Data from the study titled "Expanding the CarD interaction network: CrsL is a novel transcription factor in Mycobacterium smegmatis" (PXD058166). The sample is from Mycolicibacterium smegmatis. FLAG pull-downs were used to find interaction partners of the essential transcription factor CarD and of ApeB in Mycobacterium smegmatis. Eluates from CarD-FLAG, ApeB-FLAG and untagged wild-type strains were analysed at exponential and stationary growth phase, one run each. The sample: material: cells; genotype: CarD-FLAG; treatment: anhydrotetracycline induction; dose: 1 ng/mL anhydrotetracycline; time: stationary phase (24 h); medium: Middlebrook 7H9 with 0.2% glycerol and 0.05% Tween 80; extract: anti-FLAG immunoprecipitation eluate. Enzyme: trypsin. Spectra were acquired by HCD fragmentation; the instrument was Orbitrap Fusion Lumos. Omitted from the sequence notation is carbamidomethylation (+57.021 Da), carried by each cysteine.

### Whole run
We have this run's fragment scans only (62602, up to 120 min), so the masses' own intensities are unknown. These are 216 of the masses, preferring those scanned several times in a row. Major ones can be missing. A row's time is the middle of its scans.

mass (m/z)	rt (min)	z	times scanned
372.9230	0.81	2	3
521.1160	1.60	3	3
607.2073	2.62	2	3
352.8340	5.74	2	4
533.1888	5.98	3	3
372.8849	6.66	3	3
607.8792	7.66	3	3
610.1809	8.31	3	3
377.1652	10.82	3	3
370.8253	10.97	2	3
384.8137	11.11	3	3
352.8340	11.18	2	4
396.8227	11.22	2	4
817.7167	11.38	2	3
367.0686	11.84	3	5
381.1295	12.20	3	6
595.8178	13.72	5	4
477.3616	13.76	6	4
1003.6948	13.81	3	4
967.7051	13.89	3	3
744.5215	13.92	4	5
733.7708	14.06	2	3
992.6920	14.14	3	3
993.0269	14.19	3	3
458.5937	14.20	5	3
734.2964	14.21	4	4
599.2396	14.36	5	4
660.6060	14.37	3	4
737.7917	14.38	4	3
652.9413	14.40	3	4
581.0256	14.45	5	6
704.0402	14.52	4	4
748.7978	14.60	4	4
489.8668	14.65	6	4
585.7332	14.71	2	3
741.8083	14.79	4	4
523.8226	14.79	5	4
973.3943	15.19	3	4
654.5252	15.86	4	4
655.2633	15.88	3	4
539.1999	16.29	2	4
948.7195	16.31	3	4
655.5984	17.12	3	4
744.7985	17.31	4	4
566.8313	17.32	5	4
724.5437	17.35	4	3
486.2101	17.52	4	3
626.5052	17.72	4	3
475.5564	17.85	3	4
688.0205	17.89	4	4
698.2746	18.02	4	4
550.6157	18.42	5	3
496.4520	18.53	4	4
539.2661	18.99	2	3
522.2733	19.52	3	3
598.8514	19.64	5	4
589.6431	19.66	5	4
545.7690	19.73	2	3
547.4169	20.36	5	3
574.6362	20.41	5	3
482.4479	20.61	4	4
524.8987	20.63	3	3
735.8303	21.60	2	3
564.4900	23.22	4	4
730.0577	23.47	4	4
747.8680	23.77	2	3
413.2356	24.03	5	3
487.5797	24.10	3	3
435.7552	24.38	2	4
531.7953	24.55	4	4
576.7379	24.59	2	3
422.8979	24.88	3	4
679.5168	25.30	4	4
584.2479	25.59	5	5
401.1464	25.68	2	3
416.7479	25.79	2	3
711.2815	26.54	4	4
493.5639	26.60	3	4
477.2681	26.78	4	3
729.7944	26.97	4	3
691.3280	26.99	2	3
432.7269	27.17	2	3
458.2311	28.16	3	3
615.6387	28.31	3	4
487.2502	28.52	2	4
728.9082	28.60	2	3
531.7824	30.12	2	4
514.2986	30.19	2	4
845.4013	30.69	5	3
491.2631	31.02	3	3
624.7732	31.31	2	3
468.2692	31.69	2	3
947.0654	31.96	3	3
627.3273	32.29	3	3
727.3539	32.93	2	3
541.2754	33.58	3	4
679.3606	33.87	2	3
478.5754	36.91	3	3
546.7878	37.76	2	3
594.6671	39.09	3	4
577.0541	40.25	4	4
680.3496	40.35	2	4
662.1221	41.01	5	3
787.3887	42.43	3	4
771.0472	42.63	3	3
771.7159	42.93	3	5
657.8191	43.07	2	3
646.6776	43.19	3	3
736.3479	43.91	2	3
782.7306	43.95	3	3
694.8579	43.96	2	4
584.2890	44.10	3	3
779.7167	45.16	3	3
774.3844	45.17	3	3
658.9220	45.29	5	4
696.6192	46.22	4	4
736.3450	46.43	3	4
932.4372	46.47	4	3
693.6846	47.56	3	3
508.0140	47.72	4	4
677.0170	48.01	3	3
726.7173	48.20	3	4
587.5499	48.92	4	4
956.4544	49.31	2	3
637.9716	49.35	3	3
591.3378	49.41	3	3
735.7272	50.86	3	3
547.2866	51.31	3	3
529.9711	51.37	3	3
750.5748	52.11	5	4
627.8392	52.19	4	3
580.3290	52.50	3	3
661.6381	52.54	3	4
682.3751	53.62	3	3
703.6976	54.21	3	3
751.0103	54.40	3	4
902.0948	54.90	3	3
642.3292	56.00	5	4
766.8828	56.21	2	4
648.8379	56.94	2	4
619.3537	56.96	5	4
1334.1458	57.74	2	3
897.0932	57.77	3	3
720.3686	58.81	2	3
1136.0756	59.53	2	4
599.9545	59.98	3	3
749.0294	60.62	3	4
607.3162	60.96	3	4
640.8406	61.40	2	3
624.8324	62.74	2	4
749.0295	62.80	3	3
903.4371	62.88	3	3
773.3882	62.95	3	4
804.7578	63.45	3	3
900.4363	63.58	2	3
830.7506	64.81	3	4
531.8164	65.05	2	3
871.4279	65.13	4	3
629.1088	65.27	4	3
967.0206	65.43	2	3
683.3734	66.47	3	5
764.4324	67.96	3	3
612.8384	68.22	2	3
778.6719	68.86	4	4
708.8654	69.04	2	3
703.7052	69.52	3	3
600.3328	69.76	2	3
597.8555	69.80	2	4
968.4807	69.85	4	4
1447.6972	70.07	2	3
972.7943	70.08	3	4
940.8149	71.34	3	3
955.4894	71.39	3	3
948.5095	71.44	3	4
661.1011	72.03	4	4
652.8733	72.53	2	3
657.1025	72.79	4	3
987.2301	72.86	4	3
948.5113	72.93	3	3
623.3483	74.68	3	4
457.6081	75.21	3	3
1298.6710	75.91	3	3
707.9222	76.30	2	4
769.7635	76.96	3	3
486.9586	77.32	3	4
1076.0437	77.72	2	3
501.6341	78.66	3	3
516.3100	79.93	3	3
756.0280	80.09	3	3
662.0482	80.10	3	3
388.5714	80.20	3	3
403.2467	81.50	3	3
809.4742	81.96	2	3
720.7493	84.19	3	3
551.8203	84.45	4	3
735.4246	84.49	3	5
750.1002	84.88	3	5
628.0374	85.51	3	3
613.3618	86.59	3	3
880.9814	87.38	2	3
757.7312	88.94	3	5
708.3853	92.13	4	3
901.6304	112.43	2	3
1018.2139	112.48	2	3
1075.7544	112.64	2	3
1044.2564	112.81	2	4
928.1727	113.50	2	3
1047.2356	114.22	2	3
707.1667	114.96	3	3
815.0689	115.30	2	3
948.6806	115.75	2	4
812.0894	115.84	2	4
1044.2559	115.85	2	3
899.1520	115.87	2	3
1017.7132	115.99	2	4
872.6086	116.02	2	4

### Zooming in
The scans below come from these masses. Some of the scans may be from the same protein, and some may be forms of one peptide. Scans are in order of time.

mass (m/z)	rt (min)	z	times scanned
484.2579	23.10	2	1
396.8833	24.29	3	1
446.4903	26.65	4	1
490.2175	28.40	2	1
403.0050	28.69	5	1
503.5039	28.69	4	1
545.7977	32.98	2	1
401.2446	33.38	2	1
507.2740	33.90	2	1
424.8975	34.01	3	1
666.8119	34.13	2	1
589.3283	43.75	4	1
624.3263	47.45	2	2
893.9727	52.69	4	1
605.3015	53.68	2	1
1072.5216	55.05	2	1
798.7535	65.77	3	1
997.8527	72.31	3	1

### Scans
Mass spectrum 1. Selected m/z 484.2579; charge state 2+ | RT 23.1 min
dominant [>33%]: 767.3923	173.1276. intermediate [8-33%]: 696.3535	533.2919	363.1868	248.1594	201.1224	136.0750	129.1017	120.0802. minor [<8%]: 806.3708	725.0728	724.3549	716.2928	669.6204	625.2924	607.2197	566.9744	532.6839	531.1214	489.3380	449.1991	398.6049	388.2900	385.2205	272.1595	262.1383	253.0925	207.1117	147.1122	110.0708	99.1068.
Suggested sequence: TVAYGLDTK (prob. 99%)
Fragment matches: 147.1122 is y1 | 248.1594 is y2 | 363.1868 is y3 | 533.2919 is y5 | 696.3535 is y6 | 767.3923 is y7 | 201.1224 is b2 | 272.1595 is b3 | 129.1017 is y1-H2O | 173.1276 is a2 | 449.1991 is internal YGLD | 136.0750 is imm(Y)

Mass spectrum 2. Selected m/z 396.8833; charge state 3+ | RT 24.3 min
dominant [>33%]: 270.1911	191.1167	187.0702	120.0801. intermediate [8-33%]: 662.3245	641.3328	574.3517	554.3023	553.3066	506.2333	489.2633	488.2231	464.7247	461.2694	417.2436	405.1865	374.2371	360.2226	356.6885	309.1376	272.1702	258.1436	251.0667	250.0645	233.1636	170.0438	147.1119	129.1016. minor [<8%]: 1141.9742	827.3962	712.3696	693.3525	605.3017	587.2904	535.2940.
Suggested sequence: RLPEGFDVQK (prob. 95%)
Fragment matches: 147.1119 is y1 | 374.2371 is y3 | 489.2633 is y4 | 693.3525 is y6 | 270.1911 is b2 | 553.3066 is b5 | 129.1016 is y1-H2O | 258.1436 is y2-NH3 | 535.2940 is b5-H2O | 120.0801 is imm(F)

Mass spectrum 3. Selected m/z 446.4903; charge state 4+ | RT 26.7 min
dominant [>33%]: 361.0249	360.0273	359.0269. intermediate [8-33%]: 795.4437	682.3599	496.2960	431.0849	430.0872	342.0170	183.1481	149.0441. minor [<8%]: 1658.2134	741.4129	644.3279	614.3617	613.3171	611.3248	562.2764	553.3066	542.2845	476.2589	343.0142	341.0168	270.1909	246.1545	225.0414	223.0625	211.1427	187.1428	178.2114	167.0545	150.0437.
Relative to scan 2, this peptide measures about 594.30 Da heavier. The peaks in common include scan 2's b2 and b5. Shifted by that mass: that scan's y1 to 741.4129 (y6 here).
Suggested sequence: RLPEGFDVQKHFGPR (prob. 90%)
Fragment matches: 476.2589 is y4 | 613.3171 is y5 | 741.4129 is y6 | 542.2845 is y9(2+) | 644.3279 is y11(2+) | 270.1909 is b2 | 553.3066 is b5 | 682.3599 is b6-H2O

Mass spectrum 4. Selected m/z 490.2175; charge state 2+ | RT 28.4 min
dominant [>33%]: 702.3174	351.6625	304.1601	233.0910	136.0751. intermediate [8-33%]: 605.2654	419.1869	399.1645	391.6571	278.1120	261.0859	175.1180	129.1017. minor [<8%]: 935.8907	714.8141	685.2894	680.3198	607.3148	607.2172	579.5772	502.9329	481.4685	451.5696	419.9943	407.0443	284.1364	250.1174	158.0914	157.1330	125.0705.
Suggested sequence: YNPWDER (prob. 98%)
Fragment matches: 175.1180 is y1 | 304.1601 is y2 | 419.1869 is y3 | 605.2654 is y4 | 702.3174 is y5 | 351.6625 is y5(2+) | 278.1120 is b2 | 158.0914 is y1-NH3 | 685.2894 is y5-NH3 | 261.0859 is b2-NH3 | 250.1174 is a2 | 284.1364 is internal PW | 399.1645 is internal PWD | 136.0751 is imm(Y)

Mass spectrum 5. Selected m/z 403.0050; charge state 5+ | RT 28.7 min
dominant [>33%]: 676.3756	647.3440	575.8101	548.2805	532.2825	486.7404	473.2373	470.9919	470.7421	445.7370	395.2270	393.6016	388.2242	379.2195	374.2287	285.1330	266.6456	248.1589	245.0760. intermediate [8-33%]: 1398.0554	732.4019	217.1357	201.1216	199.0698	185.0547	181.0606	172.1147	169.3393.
Suggested sequence: MIRYDKVDEESLHFTK (prob. 90%)
Fragment matches: 248.1589 is y2 | 395.2270 is y3 | 532.2825 is y4 | 266.6456 is y4(2+) | 732.4019 is y6 | 201.1216 is b3(2+) | 486.7404 is y8-H2O(2+) | 217.1357 is a2 | 548.2805 is internal IRYD

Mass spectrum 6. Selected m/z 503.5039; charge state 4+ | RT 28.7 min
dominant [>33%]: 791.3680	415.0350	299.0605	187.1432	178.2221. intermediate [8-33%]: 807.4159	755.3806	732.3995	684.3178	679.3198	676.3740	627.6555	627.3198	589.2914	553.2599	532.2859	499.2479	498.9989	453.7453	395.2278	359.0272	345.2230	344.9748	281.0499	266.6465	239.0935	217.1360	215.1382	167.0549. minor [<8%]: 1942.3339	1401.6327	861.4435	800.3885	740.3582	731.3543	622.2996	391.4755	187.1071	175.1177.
Same neutral mass as scan 5, in a different charge state and at about the same time. Shared peaks include that scan's y3, y4, y4(2+) and y6.
Suggested sequence: MIRYDKVDEESLHFTK (prob. 99%)
Fragment matches: 395.2278 is y3 | 532.2859 is y4 | 266.6465 is y4(2+) | 732.3995 is y6 | 861.4435 is y7 | 553.2599 is y9(2+) | 627.3198 is y15(3+) | 679.3198 is b5 | 807.4159 is b6 | 453.7453 is b7(2+) | 740.3582 is b12(2+) | 622.2996 is b15(3+) | 731.3543 is b12-H2O(2+) | 217.1360 is a2 | 498.9989 is parent-H2O(4+) | 499.2479 is parent-NH3(4+) | 627.6555 is y15(3+) isotope

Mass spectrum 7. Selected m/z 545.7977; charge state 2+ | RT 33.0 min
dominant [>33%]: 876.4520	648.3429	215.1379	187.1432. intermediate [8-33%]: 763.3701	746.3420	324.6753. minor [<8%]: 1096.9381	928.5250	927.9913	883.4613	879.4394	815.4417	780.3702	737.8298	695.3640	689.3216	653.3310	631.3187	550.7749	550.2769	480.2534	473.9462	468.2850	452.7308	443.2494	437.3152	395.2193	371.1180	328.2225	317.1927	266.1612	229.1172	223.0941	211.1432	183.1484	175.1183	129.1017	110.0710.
Suggested sequence: TILDPAYAAR (prob. 99%)
Fragment matches: 175.1183 is y1 | 317.1927 is y3 | 480.2534 is y4 | 648.3429 is y6 | 324.6753 is y6(2+) | 763.3701 is y7 | 876.4520 is y8 | 215.1379 is b2 | 328.2225 is b3 | 443.2494 is b4 | 631.3187 is y6-NH3 | 746.3420 is y7-NH3 | 187.1432 is a2 | 229.1172 is internal LD

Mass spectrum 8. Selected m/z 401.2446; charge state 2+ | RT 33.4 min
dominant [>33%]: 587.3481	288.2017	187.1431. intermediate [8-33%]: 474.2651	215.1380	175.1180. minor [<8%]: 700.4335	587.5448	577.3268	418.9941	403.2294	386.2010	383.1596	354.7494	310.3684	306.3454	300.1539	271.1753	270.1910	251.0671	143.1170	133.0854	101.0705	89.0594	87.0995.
Suggested sequence: TLIADLR (prob. 99%)
Fragment matches: 175.1180 is y1 | 288.2017 is y2 | 403.2294 is y3 | 474.2651 is y4 | 587.3481 is y5 | 700.4335 is y6 | 215.1380 is b2 | 270.1910 is y2-H2O | 271.1753 is y2-NH3 | 386.2010 is y3-NH3 | 187.1431 is a2 | 300.1539 is internal IAD

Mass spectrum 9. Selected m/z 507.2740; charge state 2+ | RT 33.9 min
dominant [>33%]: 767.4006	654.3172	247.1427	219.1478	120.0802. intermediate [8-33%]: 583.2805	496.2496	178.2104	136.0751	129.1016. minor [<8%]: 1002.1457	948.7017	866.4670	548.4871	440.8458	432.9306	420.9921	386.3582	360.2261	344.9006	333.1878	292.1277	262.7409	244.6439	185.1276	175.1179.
Suggested sequence: FVLASYGTR (prob. 99%)
Fragment matches: 175.1179 is y1 | 333.1878 is y3 | 496.2496 is y4 | 583.2805 is y5 | 654.3172 is y6 | 767.4006 is y7 | 866.4670 is y8 | 247.1427 is b2 | 360.2261 is b3 | 219.1478 is a2 | 185.1276 is internal LA | 120.0802 is imm(F) | 136.0751 is imm(Y)

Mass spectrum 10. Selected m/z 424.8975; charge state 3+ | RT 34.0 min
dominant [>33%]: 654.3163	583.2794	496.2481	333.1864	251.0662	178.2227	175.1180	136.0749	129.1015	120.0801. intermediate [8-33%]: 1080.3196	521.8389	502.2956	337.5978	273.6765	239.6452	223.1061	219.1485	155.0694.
Compared with scan 9, the neutral mass is about 259.14 Da heavier. Recurring here: that scan's y1, y3, y4, y5 and y6.
Suggested sequence: MKFVLASYGTR (prob. 99%)
Fragment matches: 175.1180 is y1 | 333.1864 is y3 | 496.2481 is y4 | 583.2794 is y5 | 654.3163 is y6 | 120.0801 is imm(F) | 136.0749 is imm(Y)

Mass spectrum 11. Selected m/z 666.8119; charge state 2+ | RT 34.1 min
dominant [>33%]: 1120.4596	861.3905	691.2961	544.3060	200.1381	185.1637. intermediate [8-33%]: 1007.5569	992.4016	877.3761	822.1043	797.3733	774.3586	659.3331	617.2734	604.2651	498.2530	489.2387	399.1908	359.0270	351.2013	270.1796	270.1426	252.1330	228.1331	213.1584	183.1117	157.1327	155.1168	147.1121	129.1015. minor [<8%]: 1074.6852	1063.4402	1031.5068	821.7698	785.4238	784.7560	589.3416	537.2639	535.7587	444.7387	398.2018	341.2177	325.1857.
Suggested sequence: VLGADWSDAENR (prob. 99%)
Fragment matches: 489.2387 is y4 | 604.2651 is y5 | 691.2961 is y6 | 877.3761 is y7 | 992.4016 is y8 | 1063.4402 is y9 | 1120.4596 is y10 | 617.2734 is y11(2+) | 213.1584 is b2 | 270.1796 is b3 | 341.2177 is b4 | 185.1637 is a2
Further peaks fit a co-eluting peptide: NLPATVEGANGLSDDPGTAAK (3+, m/z 666.66): 147.1121 is y1 | 228.1331 is b2 | 325.1857 is b3 | 544.3060 is y6 | 659.3331 is y7 | 774.3586 is y8 | 861.3905 is y9

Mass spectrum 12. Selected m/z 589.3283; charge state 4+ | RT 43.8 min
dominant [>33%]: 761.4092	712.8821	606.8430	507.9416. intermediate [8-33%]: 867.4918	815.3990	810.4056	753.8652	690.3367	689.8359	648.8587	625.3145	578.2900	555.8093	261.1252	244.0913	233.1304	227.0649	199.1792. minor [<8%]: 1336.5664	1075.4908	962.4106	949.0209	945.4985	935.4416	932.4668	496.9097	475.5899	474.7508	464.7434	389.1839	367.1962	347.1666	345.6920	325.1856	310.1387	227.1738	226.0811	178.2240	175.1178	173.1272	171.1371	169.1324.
Suggested sequence: VTEKYPVQLSVPSAIGRAPWR (prob. 90%)
Fragment matches: 175.1178 is y1 | 555.8093 is y10(2+) | 648.8587 is y12(2+) | 867.4918 is y16(2+) | 945.4985 is b8 | 949.0209 is b18(2+) | 464.7434 is b8-NH3(2+) | 173.1272 is a2

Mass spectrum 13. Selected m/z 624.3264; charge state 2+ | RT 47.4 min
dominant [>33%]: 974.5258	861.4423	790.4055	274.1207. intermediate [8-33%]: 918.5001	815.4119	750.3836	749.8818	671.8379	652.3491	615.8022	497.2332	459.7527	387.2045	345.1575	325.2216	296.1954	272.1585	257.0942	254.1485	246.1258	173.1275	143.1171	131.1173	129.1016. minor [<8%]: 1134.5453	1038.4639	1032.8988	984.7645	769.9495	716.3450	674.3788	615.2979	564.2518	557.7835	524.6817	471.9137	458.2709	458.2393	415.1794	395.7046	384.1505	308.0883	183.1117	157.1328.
Suggested sequence: LCLAPNGDLFK (prob. 90%)
Fragment matches: 790.4055 is y7 | 395.7046 is y7(2+) | 861.4423 is y8 | 974.5258 is y9 | 1134.5453 is y10 | 274.1207 is b2 | 387.2045 is b3 | 458.2393 is b4 | 129.1016 is y1-H2O | 246.1258 is a2 | 345.1575 is internal CLA | 384.1505 is internal PNGD | 497.2332 is internal PNGDL
Further peaks fit a co-eluting peptide: GLTVGVLDADIYGHSVPR (3+, m/z 623.67): 272.1585 is b3 | 458.2709 is y4 | 652.3491 is y6 | 815.4119 is y7

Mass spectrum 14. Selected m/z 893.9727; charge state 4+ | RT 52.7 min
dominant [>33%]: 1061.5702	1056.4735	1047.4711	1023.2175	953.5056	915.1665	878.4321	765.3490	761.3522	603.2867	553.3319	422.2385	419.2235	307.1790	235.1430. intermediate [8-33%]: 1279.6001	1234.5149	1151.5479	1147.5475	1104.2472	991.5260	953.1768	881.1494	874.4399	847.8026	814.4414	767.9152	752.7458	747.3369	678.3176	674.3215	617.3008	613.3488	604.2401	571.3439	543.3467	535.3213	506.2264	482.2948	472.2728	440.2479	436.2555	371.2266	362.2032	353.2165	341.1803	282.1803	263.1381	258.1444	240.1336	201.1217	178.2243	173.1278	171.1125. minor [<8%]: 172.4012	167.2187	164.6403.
Suggested sequence: VYENPIDTTVSVYRPNTTLAVTIPTVDPQRGR (prob. 60%); other (prob. 40%)
Fragment matches: 613.3488 is y5 | 307.1790 is y5(2+) | 814.4414 is y22(3+) | 881.1494 is y24(3+) | 953.1768 is y26(3+) | 1023.2175 is y28(3+) | 1104.2472 is y30(3+) | 263.1381 is b2 | 506.2264 is b4 | 235.1430 is a2 | 953.5056 is y26(3+) isotope

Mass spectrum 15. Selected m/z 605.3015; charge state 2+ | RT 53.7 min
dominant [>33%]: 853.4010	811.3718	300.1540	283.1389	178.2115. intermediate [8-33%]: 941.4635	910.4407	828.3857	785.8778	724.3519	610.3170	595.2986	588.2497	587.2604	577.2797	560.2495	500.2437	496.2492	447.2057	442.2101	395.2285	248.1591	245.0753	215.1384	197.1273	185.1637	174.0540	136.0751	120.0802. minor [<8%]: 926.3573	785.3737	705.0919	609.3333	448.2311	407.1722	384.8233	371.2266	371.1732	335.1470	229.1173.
Suggested sequence: ADLVSEFICR (prob. 99%)
Fragment matches: 335.1470 is y2 | 448.2311 is y3 | 595.2986 is y4 | 811.3718 is y6 | 910.4407 is y7 | 300.1540 is b3 | 447.2057 is y7-NH3(2+) | 120.0802 is imm(F)

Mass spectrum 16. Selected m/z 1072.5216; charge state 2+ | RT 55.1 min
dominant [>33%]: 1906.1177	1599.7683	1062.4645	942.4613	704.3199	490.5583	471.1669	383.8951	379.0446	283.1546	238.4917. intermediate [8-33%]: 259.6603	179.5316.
Suggested sequence: GTVEGTPLDLVSGVDPTDSER (prob. 60%); other (prob. 40%)
Fragment matches: 704.3199 is y6 | 1062.4645 is y10 | 1599.7683 is y15

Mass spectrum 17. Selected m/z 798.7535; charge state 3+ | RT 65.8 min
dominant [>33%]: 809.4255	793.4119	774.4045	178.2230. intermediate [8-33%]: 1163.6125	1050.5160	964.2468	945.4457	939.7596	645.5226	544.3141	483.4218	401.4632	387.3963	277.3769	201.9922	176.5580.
Suggested sequence: GHTVLMAVPPDLIEFTEAANLR (prob. 60%); other (prob. 40%)
Fragment matches: 544.3141 is y5 | 774.4045 is y7 | 1050.5160 is y9 | 1163.6125 is y10 | 793.4119 is y14(2+) | 809.4255 is b8

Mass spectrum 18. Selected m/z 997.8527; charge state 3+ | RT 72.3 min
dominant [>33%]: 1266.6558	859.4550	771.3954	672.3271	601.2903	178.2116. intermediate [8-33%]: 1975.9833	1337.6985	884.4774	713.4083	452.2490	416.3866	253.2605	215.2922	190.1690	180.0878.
Suggested sequence: WSVPLDYLAQTPPSVAPDGLIVAGGGPDAK (prob. 60%); other (prob. 40%)
Fragment matches: 601.2903 is y7 | 672.3271 is y8 | 771.3954 is y9 | 884.4774 is y10 | 1266.6558 is y14 | 1337.6985 is y15 | 859.4550 is y19(2+) | 452.2490 is internal PPSVA

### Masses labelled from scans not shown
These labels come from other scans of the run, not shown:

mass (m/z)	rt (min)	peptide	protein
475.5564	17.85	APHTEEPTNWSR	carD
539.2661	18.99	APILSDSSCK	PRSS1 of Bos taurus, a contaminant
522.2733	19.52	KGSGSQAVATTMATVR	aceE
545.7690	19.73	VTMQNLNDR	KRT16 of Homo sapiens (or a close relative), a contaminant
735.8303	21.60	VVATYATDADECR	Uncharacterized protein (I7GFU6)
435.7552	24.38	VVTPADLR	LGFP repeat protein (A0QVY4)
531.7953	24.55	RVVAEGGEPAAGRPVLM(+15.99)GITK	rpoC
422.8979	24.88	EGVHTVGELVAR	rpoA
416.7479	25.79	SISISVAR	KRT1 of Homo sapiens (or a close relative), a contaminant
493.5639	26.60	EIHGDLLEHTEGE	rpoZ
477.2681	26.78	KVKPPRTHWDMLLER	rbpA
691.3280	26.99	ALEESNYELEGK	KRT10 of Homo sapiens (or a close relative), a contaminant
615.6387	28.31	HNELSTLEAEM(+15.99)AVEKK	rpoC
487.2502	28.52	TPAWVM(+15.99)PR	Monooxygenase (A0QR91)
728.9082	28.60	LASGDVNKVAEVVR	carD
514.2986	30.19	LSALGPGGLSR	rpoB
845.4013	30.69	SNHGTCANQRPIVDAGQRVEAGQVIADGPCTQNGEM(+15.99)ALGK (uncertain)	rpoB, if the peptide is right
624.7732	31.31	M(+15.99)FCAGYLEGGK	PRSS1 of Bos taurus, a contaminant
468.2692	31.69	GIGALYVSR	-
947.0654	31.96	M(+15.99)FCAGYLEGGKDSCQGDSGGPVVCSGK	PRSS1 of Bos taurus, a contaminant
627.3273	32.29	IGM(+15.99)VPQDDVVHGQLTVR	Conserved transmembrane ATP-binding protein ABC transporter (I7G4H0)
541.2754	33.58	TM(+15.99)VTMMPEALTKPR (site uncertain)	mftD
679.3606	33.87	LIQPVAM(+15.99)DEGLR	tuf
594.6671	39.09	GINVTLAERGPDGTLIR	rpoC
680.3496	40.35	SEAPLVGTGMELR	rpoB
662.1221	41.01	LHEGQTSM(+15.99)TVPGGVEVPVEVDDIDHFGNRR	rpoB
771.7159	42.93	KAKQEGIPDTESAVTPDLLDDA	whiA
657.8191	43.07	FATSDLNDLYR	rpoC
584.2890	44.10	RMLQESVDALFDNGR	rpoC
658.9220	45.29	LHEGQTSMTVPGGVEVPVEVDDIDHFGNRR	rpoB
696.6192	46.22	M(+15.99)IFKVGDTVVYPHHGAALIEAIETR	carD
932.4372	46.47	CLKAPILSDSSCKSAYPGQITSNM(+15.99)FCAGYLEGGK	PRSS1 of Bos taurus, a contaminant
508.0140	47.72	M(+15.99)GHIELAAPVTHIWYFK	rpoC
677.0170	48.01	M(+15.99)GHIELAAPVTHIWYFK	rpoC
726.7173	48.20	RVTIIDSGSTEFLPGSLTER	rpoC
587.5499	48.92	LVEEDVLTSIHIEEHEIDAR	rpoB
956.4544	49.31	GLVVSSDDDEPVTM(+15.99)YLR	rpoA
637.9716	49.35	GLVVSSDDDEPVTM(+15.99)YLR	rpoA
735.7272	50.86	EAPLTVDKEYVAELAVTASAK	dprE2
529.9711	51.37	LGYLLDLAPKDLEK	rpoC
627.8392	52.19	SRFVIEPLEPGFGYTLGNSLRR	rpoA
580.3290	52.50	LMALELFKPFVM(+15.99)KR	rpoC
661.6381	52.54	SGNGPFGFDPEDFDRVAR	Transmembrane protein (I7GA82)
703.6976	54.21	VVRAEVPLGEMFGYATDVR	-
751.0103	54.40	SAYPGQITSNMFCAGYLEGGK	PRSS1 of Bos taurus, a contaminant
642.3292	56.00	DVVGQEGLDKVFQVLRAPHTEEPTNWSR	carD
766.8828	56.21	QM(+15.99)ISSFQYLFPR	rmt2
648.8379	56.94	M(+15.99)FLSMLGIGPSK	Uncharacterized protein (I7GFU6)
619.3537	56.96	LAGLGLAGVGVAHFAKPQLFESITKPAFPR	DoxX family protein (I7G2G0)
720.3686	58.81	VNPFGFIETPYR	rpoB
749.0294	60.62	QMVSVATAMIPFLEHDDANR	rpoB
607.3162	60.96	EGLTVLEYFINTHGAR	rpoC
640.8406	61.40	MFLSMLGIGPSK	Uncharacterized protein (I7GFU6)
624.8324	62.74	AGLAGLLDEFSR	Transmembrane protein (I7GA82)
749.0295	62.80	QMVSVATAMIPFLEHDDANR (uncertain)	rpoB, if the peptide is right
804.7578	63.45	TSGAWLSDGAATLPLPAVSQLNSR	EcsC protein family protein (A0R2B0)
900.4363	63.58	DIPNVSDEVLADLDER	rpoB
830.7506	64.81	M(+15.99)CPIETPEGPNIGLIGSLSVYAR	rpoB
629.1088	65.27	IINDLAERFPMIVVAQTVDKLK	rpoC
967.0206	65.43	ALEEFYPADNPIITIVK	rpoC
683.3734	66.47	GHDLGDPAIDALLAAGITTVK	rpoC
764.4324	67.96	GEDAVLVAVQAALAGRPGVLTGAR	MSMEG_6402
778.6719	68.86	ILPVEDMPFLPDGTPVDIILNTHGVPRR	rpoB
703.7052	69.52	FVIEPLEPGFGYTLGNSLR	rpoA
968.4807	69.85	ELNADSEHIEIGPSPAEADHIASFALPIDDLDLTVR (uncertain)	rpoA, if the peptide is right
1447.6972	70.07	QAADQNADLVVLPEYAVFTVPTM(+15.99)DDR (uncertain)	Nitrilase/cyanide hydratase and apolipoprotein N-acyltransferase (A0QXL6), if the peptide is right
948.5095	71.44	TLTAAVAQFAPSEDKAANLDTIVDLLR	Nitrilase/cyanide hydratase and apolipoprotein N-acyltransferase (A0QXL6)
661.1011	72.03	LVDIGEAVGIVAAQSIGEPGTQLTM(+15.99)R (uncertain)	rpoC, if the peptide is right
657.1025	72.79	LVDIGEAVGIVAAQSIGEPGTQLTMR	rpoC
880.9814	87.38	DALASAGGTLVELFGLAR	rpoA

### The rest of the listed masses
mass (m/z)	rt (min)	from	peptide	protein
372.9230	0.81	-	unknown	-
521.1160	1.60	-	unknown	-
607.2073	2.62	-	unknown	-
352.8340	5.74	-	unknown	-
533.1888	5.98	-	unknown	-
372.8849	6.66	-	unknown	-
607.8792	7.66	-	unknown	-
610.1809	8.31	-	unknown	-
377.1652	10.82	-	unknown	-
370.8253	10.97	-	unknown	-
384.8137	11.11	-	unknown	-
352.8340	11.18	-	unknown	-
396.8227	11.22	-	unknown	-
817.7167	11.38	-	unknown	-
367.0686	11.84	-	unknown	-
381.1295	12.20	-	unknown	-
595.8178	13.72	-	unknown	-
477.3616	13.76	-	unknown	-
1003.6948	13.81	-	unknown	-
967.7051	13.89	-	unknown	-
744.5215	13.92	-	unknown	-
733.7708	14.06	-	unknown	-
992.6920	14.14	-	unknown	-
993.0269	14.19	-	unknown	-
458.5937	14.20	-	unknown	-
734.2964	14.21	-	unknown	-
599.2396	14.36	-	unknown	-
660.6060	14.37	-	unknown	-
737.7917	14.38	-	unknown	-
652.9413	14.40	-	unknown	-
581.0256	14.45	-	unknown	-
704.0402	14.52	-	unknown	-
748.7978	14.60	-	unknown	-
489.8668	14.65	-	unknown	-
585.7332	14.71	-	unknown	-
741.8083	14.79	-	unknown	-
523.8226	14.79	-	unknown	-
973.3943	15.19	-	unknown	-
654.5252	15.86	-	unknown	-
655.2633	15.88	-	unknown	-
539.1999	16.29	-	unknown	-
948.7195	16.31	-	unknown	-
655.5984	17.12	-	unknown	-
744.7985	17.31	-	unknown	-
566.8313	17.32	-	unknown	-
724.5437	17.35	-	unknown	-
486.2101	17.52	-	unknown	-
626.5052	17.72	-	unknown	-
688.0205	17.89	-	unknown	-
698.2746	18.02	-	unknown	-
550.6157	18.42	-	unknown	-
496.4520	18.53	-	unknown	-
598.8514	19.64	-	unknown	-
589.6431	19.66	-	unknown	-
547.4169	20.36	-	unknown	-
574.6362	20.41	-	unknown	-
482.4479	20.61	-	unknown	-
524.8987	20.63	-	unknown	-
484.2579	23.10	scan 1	TVAYGLDTK	gtf1
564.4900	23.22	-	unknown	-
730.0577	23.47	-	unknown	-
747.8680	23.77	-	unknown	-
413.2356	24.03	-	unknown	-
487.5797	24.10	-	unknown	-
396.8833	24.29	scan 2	RLPEGFDVQK	ethA
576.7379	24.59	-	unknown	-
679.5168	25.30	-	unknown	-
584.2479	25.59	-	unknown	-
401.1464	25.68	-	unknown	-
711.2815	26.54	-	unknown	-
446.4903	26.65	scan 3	RLPEGFDVQKHFGPR	ethA
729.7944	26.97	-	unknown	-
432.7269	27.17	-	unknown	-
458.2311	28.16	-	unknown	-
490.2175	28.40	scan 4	YNPWDER	ethA
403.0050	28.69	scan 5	MIRYDKVDEESLHFTK	ethA
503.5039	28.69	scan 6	MIRYDKVDEESLHFTK	ethA
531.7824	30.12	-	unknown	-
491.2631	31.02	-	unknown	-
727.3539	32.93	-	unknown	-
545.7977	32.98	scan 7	TILDPAYAAR	gtf1
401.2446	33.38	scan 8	TLIADLR	gtf1
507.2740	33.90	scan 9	FVLASYGTR	gtf1
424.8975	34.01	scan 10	MKFVLASYGTR	gtf1
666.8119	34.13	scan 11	VLGADWSDAENR	ethA
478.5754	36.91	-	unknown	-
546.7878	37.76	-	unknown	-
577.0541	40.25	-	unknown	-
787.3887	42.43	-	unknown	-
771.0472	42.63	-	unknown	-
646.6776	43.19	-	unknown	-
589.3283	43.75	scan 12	VTEKYPVQLSVPSAIGRAPWR	Conserved exported protein (I7FSZ7)
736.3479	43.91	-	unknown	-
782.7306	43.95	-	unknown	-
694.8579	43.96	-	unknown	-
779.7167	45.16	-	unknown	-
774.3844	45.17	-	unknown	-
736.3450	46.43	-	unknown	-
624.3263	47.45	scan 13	LCLAPNGDLFK	ethA
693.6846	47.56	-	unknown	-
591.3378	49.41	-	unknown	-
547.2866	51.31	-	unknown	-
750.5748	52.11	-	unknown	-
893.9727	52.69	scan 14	VYENPIDTTVSVYRPNTTLAVTIPTVDPQRGR (uncertain)	Conserved exported protein (I7FSZ7), if the peptide is right
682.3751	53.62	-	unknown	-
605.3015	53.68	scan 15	ADLVSEFICR	ethA
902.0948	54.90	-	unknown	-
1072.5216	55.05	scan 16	GTVEGTPLDLVSGVDPTDSER (uncertain)	Pyrrolo-quinoline quinone (I7G7X3), if the peptide is right
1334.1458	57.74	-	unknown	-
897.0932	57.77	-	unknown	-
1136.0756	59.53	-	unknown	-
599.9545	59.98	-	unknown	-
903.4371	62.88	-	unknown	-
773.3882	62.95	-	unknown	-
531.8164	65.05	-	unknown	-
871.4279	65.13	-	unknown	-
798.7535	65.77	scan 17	GHTVLMAVPPDLIEFTEAANLR (uncertain)	gtf1, if the peptide is right
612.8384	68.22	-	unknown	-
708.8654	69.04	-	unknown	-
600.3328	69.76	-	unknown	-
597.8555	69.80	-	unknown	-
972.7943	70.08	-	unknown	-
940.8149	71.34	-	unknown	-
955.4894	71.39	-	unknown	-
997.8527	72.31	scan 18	WSVPLDYLAQTPPSVAPDGLIVAGGGPDAK (uncertain)	Pyrrolo-quinoline quinone (I7G7X3), if the peptide is right
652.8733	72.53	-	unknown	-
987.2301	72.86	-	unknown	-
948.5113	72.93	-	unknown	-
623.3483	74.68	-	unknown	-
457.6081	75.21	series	likely an ethoxylated polymer, in a series with steps of C2H4O	-
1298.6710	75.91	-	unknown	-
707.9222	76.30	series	likely an ethoxylated polymer, in a series with steps of C2H4O	-
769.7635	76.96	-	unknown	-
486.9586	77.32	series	likely an ethoxylated polymer, in a series with steps of C2H4O	-
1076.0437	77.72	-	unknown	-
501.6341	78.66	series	likely an ethoxylated polymer, in a series with steps of C2H4O	-
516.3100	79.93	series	likely an ethoxylated polymer, in a series with steps of C2H4O	-
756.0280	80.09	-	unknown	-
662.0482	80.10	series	likely an ethoxylated polymer, in a series with steps of C2H4O	-
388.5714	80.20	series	likely an ethoxylated polymer, in a series with steps of C2H4O	-
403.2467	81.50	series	likely an ethoxylated polymer, in a series with steps of C2H4O	-
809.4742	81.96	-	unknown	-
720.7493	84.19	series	likely an ethoxylated polymer, in a series with steps of C2H4O	-
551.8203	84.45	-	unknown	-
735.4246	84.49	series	likely an ethoxylated polymer, in a series with steps of C2H4O	-
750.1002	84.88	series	likely an ethoxylated polymer, in a series with steps of C2H4O	-
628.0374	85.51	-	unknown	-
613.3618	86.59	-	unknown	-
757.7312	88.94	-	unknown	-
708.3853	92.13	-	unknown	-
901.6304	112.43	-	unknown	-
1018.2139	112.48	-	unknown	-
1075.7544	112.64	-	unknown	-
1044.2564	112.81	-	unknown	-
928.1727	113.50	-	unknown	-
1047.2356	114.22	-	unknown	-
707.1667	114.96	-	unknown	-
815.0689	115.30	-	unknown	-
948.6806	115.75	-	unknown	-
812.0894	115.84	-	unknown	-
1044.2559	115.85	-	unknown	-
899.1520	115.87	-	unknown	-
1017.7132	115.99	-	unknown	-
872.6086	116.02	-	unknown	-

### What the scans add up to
- Scans 1, 7, 8, 9 and 10: 5 peptides of Glycosyl transferase (gtf1, A0QPG4). These scans cover residues 1-11, 50-58 and 374-390 of its 422 residues. Scan 17 may belong here too.
- Scans 2, 3, 4, 5, 6, 11, 13 and 15: 7 peptides of FAD-containing monooxygenase EthA (ethA, A0R665). These scans cover residues 104-115, 271-303, 395-404 and 467-482 of its 492 residues.